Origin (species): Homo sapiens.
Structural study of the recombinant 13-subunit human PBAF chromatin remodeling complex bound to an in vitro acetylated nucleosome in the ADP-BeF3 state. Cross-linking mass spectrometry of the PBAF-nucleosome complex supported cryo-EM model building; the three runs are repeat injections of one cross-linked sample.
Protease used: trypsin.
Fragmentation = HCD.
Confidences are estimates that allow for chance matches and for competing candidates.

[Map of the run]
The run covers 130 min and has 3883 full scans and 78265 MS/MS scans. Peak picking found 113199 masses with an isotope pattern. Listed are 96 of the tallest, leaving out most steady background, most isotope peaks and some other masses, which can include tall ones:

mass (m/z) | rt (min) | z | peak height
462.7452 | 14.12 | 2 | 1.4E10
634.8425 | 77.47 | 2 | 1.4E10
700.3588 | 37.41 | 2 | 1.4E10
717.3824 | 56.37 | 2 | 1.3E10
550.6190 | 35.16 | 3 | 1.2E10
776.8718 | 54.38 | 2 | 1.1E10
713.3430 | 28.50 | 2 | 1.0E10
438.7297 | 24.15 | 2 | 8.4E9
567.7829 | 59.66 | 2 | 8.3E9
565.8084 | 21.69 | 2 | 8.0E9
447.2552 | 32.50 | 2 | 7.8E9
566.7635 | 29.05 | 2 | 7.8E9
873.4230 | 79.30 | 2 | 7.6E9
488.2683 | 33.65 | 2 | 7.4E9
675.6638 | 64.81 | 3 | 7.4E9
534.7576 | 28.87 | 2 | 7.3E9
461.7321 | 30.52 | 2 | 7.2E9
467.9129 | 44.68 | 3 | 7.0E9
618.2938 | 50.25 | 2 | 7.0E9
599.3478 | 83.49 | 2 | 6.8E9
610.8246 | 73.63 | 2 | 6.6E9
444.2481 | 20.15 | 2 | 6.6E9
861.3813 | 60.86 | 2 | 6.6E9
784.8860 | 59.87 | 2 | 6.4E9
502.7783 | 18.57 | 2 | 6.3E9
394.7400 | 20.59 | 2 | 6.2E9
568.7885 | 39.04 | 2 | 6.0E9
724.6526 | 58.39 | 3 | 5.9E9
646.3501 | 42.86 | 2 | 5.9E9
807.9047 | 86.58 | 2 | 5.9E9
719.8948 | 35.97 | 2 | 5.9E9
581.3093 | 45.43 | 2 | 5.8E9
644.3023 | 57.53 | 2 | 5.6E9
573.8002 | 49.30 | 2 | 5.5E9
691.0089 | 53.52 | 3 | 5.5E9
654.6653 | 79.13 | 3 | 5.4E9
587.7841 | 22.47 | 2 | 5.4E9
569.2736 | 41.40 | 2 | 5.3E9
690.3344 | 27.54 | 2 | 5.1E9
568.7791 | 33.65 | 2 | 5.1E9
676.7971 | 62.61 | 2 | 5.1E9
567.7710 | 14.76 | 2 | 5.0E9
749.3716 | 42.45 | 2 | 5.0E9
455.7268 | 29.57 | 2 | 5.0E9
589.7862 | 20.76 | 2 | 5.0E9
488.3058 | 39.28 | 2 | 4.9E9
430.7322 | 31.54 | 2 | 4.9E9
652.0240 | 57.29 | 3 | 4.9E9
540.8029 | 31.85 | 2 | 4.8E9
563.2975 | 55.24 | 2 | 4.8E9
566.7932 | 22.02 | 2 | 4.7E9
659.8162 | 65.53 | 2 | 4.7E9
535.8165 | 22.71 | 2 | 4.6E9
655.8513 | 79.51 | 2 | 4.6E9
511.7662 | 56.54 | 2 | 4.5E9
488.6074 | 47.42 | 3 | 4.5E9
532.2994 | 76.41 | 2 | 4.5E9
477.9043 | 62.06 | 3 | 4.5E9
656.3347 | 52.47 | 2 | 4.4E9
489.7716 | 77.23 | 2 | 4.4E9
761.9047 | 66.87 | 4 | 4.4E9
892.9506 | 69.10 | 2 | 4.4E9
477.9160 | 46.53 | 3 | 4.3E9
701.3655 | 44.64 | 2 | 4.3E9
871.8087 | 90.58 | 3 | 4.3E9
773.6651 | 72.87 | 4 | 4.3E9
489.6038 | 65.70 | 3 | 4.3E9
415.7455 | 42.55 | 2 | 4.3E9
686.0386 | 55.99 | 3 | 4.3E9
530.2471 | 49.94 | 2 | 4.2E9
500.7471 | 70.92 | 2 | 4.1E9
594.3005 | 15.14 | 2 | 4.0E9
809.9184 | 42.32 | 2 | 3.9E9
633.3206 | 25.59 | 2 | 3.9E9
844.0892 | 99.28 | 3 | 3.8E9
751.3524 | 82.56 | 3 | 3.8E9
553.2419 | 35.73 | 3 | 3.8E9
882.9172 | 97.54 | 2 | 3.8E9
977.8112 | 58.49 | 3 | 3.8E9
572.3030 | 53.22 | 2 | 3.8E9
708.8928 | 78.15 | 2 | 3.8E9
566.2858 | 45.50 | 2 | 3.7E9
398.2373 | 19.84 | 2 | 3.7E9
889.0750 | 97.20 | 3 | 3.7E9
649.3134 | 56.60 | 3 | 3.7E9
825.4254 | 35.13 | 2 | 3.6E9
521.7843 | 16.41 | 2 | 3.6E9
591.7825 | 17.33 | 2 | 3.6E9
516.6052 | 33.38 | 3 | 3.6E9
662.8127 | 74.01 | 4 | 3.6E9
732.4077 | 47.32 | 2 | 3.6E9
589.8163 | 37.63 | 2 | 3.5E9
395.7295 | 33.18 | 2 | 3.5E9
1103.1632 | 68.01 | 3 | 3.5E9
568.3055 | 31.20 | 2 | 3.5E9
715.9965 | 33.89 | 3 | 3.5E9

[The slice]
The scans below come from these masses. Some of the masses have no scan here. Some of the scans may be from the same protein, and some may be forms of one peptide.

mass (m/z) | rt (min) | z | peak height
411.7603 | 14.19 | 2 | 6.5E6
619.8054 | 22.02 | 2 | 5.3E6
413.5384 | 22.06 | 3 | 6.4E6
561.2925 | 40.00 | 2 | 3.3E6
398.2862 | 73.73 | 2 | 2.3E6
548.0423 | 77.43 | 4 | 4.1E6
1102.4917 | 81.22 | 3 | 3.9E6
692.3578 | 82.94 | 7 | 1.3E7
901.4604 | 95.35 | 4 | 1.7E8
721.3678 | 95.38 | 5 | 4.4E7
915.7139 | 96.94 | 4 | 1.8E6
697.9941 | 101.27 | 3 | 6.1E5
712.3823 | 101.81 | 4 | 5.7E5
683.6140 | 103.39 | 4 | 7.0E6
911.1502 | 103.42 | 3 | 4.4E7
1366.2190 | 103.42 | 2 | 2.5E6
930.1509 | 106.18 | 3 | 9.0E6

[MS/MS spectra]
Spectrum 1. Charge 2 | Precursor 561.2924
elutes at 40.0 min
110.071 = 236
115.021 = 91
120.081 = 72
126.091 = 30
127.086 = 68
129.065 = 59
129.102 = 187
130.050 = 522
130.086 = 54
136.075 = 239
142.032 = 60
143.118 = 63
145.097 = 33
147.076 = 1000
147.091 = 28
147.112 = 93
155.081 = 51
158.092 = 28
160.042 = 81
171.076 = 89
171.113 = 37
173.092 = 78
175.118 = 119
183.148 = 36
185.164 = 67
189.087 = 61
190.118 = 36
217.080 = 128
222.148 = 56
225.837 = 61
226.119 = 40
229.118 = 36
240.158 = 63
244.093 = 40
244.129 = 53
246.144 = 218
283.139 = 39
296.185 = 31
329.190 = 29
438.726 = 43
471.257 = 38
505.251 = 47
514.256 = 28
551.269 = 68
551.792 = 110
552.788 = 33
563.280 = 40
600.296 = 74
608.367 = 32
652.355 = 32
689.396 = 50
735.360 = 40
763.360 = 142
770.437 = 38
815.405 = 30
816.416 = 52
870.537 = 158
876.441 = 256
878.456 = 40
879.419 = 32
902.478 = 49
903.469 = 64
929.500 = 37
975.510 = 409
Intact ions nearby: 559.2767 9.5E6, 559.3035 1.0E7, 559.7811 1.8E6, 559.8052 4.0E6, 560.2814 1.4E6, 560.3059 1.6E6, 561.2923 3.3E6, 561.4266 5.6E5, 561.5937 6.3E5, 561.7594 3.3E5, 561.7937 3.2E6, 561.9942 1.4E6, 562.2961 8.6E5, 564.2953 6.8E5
Matched peaks:
129.065  y1-H2O
130.050  y1-NH3
136.075  imm(Y)
147.076  y1
226.119  b2-H2O
229.118  y2-NH3
244.093  int(DQ)
244.129  b2
246.144  y2
438.726  b7++
471.257  b4
600.296  b5
735.360  a6
763.360  b6
876.441  b7
878.456  y7
975.510  b8
Call: KDQVEYLVQ [very strong, 99%]
Source protein: Importin subunit alpha-4 (KPNA3, O00505)

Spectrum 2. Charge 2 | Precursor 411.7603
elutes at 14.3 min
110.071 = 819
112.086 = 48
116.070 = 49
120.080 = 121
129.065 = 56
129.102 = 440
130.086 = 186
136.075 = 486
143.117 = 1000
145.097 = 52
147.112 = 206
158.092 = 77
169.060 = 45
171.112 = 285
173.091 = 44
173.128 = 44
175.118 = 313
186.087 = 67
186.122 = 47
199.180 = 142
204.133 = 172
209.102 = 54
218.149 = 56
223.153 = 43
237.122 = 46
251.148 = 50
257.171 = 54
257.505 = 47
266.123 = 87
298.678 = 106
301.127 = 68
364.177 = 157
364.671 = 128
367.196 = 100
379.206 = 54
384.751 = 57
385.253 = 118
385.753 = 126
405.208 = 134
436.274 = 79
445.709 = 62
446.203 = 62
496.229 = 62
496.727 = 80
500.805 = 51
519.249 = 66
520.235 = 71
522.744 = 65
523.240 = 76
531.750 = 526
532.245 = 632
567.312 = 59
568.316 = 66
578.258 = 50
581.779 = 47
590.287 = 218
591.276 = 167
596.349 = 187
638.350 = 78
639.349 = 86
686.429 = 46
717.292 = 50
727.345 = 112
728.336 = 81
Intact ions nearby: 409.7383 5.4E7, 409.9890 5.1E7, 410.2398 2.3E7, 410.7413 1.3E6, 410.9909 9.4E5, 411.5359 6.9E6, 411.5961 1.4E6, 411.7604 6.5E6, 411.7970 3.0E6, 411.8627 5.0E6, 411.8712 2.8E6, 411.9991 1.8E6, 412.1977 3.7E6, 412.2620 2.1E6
Matched peaks:
110.071  imm(H)
129.102  y1-H2O
130.086  y1-NH3
147.112  y1
199.180  a2
218.149  y2
298.678  y5++
596.349  y5
Call: IIHQLAK [weak, 40%]
Source protein: Importin subunit alpha-4 (KPNA3, O00505) (or a close relative), if the peptide is right

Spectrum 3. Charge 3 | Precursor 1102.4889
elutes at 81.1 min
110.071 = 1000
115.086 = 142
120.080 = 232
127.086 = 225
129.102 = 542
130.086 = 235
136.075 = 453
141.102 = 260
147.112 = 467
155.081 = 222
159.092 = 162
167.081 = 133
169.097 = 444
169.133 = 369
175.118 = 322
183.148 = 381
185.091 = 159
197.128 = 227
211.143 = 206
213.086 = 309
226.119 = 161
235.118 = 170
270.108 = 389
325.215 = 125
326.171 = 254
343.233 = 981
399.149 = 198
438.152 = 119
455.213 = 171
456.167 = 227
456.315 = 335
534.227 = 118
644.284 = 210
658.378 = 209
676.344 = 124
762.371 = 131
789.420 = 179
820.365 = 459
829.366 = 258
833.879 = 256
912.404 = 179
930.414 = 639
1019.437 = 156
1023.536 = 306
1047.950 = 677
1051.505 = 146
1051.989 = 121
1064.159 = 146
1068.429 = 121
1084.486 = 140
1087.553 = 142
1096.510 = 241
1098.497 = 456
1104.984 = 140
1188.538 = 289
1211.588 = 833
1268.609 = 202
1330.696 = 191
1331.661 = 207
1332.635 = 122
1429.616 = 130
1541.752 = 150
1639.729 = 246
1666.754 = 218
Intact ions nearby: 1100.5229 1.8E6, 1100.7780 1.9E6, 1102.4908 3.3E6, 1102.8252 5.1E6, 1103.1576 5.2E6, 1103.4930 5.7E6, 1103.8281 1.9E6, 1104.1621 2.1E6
Matched peaks: no ion series assigned
Call: unidentified

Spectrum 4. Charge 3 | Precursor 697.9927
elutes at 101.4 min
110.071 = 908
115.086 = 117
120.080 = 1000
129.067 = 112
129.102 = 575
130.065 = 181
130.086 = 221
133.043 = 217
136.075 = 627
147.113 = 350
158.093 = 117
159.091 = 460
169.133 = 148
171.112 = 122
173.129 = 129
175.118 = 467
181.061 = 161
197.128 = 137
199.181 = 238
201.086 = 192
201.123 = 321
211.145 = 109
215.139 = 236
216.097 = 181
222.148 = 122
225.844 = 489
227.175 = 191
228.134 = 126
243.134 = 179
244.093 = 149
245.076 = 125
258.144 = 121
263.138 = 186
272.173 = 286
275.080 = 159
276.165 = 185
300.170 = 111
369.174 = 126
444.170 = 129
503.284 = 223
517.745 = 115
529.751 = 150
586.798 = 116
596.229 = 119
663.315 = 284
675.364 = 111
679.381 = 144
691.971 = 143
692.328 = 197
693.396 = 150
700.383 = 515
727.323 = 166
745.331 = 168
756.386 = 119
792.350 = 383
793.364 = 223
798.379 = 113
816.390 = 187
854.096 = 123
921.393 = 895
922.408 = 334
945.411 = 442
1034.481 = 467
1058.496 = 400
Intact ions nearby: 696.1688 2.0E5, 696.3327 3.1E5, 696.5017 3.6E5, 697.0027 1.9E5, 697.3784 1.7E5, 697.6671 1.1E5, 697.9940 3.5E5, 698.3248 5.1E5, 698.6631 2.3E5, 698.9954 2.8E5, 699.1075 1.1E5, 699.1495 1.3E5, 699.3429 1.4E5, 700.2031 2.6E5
Matched peaks:
129.067  b2
129.102  y1-H2O
130.086  y1-NH3
133.043  imm(C(cam))
147.113  y1
216.097  a3
228.134  int(GGL)
244.093  b3
258.144  y2-H2O
275.080  int(C[+57.0215]GG)
444.170  b5
503.284  y5
517.745  y9++
663.315  y6
692.328  prec-NH3+++
727.323  b8-H2O
745.331  b8
792.350  y7
816.390  y15-NH3++
921.393  y8
945.411  b10
1034.481  y9
1058.496  b11
Call: AGDEASTIAEIIEEC[+57.0215]GGLEK [very strong, 99%]
Source protein: Importin subunit alpha-4 (KPNA3, O00505)

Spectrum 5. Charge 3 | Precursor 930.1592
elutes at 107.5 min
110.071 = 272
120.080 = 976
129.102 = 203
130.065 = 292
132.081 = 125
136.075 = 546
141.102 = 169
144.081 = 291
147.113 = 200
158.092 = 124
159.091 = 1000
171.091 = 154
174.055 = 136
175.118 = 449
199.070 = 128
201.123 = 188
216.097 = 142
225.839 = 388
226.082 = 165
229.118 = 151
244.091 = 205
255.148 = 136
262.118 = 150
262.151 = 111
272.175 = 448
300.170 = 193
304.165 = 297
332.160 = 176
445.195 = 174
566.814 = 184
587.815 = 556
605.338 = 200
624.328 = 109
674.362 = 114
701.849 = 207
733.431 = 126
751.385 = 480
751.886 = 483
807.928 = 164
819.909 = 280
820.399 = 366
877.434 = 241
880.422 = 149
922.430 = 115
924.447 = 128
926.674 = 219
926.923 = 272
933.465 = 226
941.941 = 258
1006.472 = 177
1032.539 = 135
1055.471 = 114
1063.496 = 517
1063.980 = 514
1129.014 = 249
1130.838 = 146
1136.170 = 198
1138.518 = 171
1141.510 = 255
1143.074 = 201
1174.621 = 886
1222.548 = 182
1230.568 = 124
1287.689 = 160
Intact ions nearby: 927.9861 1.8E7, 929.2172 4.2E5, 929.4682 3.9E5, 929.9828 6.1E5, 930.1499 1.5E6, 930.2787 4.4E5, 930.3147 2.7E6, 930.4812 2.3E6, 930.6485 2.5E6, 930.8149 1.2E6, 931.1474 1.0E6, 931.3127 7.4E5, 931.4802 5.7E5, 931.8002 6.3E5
Matched peaks:
120.080  imm(F)
129.102  y1-H2O
136.075  imm(Y)
147.113  y1
587.815  y10++
701.849  b11++
751.385  b12++
751.886  b12++ isotope
807.928  b13++
933.465  b7
1032.539  b8
1174.621  y10
1287.689  y11
Call: [+57.0215]-KDQVEYLVQQNVIPPFC[+57.0215]NLLSVK [very weak, 15%] or KDQVE[+57.0215]YLVQQNVIPPFC[+57.0215]NLLSVK [very weak, 10%] or K[+57.0215]DQVEYLVQQNVIPPFC[+57.0215]NLLSVK [very weak, 5%] or KD[+57.0215]QVEYLVQQNVIPPFC[+57.0215]NLLSVK [very weak, 5%]
The doubt is over which residue is modified.
Source protein: Importin subunit alpha-4 (KPNA3, O00505), if the peptide is right

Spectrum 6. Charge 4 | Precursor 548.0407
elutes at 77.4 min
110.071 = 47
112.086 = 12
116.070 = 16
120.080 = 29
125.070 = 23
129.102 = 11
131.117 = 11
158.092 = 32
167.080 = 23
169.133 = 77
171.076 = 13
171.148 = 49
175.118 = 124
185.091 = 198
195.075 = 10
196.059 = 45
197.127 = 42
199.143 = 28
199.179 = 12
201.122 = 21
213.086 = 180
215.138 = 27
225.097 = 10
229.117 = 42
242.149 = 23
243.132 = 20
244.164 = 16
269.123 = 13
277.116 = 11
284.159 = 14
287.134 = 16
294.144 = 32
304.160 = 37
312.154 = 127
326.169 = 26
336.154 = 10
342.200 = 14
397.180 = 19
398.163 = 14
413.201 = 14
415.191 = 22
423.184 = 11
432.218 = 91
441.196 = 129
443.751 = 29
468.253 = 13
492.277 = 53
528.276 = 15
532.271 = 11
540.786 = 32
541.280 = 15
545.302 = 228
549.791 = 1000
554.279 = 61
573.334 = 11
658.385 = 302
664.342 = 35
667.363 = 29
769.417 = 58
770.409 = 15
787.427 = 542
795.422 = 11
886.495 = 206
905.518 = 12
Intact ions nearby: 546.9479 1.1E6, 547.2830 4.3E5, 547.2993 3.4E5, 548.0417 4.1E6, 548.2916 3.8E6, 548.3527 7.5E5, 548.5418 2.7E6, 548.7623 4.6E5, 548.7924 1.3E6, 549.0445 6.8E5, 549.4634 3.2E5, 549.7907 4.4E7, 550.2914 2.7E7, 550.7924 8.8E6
Matched peaks: no ion series assigned
Call: no peptide assigned

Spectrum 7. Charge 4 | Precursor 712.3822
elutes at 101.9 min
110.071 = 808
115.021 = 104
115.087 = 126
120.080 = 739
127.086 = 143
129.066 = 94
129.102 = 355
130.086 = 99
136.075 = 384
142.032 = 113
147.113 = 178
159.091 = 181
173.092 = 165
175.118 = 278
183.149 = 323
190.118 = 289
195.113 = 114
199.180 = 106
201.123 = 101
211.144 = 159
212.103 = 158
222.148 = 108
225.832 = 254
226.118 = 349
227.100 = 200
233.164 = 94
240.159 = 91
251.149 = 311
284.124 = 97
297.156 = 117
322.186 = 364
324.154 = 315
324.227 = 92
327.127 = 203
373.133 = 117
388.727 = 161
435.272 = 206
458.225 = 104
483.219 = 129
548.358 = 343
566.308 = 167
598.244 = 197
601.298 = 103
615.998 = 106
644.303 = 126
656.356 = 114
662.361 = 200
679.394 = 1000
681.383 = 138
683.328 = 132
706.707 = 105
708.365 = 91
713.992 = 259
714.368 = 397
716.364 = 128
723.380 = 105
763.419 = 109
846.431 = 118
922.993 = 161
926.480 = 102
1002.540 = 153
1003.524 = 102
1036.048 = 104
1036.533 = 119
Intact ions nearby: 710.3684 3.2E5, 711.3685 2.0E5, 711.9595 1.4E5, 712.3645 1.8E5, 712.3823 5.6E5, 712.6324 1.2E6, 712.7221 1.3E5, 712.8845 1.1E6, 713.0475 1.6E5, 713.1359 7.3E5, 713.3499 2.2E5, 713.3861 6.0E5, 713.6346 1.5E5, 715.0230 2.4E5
Matched peaks: no ion series assigned
Call: not identified

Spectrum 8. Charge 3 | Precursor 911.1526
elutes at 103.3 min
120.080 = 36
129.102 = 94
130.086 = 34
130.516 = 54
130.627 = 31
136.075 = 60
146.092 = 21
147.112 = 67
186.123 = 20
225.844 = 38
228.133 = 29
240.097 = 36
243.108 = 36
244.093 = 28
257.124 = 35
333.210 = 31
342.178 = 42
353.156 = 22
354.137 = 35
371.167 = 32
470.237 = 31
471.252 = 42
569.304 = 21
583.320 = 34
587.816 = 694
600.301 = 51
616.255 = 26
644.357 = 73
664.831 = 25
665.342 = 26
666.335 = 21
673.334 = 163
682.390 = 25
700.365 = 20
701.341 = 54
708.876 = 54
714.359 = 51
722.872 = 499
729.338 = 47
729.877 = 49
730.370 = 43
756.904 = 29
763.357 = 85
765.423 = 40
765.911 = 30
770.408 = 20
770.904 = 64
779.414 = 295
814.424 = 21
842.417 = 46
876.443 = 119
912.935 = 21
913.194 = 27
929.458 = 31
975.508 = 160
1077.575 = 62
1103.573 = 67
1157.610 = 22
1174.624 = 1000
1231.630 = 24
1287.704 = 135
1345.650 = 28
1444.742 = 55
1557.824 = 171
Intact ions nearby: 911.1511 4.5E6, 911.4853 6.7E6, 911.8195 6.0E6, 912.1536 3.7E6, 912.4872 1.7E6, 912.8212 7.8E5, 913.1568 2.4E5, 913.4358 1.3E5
Relative to scan 1, this peptide measures about 1609.87 Da heavier. The peaks in common include scan 1's b4, b5, b6, b7 and b8.
Matched peaks:
120.080  imm(F)
129.102  y1-H2O
130.086  y1-NH3
136.075  imm(Y)
147.112  y1
228.133  int(QV)
243.108  int(QN)
244.093  int(DQ)
257.124  int(QQ)
333.210  y3
342.178  int(QNV)
371.167  int(QQN)
470.237  int(VQQN)
471.252  b4
587.816  y10++
600.301  b5
616.255  int(PPFC[+57.0215]N)
644.357  y11++
664.831  b11-NH3++
673.334  b11++
714.359  b12-NH3++
722.872  b12++
729.338  int(PPFC[+57.0215]NL)
763.357  b6
770.408  b13-H2O++
770.904  b13-NH3++
779.414  b13++
876.443  b7
975.508  b8
1077.575  y9
1103.573  b9
1157.610  y10-NH3
1174.624  y10
1231.630  b10
1287.704  y11
1345.650  b11
1444.742  b12
1557.824  b13
Call: KDQVEYLVQQNVIPPFC[+57.0215]NLLSVK [very strong, 99%]
Source protein: Importin subunit alpha-4 (KPNA3, O00505)

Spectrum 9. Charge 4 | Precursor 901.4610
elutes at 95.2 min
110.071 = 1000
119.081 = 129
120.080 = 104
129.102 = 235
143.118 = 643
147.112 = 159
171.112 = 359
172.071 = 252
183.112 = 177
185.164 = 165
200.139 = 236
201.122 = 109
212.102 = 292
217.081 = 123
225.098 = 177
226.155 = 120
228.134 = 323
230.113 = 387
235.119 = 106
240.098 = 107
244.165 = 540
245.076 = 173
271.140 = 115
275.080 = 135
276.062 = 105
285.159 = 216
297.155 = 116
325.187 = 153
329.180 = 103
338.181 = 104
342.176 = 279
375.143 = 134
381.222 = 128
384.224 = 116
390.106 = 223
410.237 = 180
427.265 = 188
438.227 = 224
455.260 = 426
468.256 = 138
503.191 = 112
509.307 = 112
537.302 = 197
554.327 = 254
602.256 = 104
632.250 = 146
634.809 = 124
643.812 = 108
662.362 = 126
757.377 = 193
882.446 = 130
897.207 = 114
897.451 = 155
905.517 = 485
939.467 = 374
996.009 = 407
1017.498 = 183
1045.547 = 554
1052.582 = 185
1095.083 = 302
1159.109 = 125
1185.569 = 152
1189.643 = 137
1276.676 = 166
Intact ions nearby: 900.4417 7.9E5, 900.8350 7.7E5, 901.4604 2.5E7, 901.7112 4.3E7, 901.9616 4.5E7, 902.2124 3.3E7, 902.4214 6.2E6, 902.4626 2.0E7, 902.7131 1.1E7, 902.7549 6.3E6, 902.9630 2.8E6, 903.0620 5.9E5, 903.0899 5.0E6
Matched peaks:
110.071  imm(H)
120.080  imm(F)
129.102  y1-H2O
143.118  a2
147.112  y1
171.112  b2
172.071  int(GN)
183.112  int(VT-H2O)
200.139  a3
201.122  int(VT)
212.102  int(PN)
217.081  int(TD)
225.098  int(SH)
226.155  y2-H2O
228.134  b3
230.113  int(QT)
235.119  int(HP)
244.165  y2
245.076  int(DE)
271.140  int(VGN)
275.080  int(NC[+57.0215])
276.062  int(C[+57.0215]D)
325.187  int(PNL)
329.180  int(TQV)
338.181  int(LSH)
342.176  b4
381.222  y3
384.224  int(VGNI)
390.106  int(NC[+57.0215]D)
427.265  a5
455.260  b5
468.256  y4
503.191  int(LNC[+57.0215]D)
537.302  b6-NH3
554.327  b6
662.362  int(PNLLSH)
882.446  y15++
897.207  prec-NH3++++
897.451  prec-NH3++++ isotope
905.517  y8
939.467  y16++
996.009  y17++
1045.547  y18++
1052.582  y9
1095.083  y19++
1159.109  y20++
1185.569  b12
1189.643  y10
1276.676  y11
Call: AVGNIVTGTDEQTQVVLNC[+57.0215]DVLSHFPNLLSHPK [very strong, 99%]
Source protein: Importin subunit alpha-4 (KPNA3, O00505)

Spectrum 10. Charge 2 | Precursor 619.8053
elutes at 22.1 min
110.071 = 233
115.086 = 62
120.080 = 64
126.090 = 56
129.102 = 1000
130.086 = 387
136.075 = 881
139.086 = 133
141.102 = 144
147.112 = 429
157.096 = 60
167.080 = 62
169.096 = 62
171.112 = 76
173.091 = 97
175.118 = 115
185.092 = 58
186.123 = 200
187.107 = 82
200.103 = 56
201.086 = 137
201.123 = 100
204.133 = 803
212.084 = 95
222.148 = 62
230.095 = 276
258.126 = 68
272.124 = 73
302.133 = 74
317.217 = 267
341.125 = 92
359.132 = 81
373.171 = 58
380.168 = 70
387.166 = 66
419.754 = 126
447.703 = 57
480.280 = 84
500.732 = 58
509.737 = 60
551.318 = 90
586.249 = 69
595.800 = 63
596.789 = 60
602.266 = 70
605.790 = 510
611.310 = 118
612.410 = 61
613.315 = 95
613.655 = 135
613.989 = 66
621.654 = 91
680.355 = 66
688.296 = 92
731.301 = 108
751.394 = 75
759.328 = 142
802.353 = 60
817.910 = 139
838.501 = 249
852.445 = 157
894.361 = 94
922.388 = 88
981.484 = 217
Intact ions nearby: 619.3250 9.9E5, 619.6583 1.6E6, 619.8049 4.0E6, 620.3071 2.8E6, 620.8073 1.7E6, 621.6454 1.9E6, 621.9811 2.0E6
Matched peaks:
129.102  y1-H2O
130.086  y1-NH3
136.075  imm(Y)
147.112  y1
186.123  y2-H2O
187.107  y2-NH3
204.133  y2
258.126  b2-H2O
272.124  int(AEA)
302.133  int(TAE)
317.217  y3
373.171  int(TAEA)
380.168  b7++
387.166  b3
480.280  y4
509.737  b9-NH3++
551.318  y5
680.355  y6
688.296  b6
751.394  y7
759.328  b7
852.445  y8
922.388  b8
Call: M[+15.9949]KE[-18.0106]TAEAYLGK [strong, 85%]
Source protein: Endoplasmic reticulum chaperone BiP (HSPA5, P11021)

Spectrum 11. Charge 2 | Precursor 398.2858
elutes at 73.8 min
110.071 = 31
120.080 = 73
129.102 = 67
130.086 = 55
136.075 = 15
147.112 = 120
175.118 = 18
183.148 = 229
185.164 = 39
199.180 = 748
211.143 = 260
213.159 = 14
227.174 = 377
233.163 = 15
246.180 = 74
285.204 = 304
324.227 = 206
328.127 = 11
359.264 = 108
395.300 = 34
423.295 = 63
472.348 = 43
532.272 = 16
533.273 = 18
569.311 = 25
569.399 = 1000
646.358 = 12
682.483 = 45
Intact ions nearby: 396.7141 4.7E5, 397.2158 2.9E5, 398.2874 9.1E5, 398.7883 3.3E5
Matched peaks:
129.102  y1-H2O
130.086  y1-NH3
147.112  y1
183.148  int(LP-CO)
185.164  int(LV-CO)
199.180  a2
211.143  int(LP)
213.159  int(LV)
227.174  b2
246.180  y2
285.204  y5++
324.227  b3
359.264  y3
423.295  int(PILV)
472.348  y4
569.399  y5
682.483  y6
Call: ILPILVK [very strong, 99%]
Source protein: Importin subunit alpha-4 (KPNA3, O00505) (or a close relative)

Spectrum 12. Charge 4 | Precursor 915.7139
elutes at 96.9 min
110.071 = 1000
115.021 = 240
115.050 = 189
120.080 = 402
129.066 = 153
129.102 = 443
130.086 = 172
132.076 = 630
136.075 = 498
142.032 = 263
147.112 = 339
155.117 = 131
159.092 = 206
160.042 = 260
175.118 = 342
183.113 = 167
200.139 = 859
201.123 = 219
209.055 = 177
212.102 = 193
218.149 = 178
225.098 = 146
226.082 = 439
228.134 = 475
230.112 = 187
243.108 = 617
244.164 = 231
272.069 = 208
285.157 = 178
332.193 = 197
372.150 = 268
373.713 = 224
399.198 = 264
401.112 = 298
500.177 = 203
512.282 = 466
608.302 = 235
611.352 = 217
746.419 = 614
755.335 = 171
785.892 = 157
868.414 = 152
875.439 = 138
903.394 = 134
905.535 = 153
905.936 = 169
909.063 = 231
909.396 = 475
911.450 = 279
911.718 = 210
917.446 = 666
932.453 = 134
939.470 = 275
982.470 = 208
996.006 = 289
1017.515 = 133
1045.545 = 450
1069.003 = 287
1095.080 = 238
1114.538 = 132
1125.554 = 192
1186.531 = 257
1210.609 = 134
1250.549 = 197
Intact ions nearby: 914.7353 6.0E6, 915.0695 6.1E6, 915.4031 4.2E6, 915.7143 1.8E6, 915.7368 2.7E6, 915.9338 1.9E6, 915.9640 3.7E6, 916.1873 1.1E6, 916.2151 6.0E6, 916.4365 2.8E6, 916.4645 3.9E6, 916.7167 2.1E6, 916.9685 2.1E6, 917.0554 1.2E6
Matched peaks:
110.071  imm(H)
120.080  imm(F)
129.066  b1
129.102  y1-H2O
130.086  y1-NH3
147.112  y1
200.139  a2
228.134  b2
244.164  y2
285.157  b3
399.198  b4
512.282  b5
611.352  b6
939.470  y16++
996.006  y17++
1045.545  y18++
1095.080  y19++
1114.538  b11
Call: [+57.0215]-AVGNIVTGTDEQTQVVLNC[+57.0215]DVLSHFPNLLSHPK [very weak, 35%]
Source protein: Importin subunit alpha-4 (KPNA3, O00505), if the peptide is right

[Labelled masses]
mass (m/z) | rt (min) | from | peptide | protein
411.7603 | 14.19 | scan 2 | IIHQLAK (only a guess) | KPNA3 (or a close relative), if the peptide is right
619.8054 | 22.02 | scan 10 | M[+15.9949]KE[-18.0106]TAEAYLGK | HSPA5
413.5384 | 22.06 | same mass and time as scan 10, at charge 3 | M[+15.9949]KE[-18.0106]TAEAYLGK | HSPA5
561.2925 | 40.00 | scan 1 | KDQVEYLVQ | KPNA3
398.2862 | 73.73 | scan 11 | ILPILVK | KPNA3 (or a close relative)
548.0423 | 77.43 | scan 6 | unlabelled | -
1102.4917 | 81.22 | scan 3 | unlabelled | -
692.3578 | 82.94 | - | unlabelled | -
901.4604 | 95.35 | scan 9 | AVGNIVTGTDEQTQVVLNC[+57.0215]DVLSHFPNLLSHPK | KPNA3
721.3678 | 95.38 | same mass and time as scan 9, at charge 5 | AVGNIVTGTDEQTQVVLNC[+57.0215]DVLSHFPNLLSHPK | KPNA3
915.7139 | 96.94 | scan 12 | [+57.0215]-AVGNIVTGTDEQTQVVLNC[+57.0215]DVLSHFPNLLSHPK (only a guess) | KPNA3, if the peptide is right
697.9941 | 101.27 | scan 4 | AGDEASTIAEIIEEC[+57.0215]GGLEK | KPNA3
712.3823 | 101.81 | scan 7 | unlabelled | -
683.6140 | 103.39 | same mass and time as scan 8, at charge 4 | KDQVEYLVQQNVIPPFC[+57.0215]NLLSVK | KPNA3
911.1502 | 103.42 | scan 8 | KDQVEYLVQQNVIPPFC[+57.0215]NLLSVK | KPNA3
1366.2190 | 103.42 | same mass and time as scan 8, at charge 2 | KDQVEYLVQQNVIPPFC[+57.0215]NLLSVK | KPNA3
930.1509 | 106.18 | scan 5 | [+57.0215]-KDQVEYLVQQNVIPPFC[+57.0215]NLLSVK (only a guess) | KPNA3, if the peptide is right

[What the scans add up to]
- Scans 1, 4, 8, 9 and 11: 5 peptides of Importin subunit alpha-4 (KPNA3, O00505). These scans cover residues 115-121, 307-339, 401-423 and 442-461 of its 521 residues. 1 of the peptides could also come from a close relative. Scans 2, 5 and 12 may belong here too.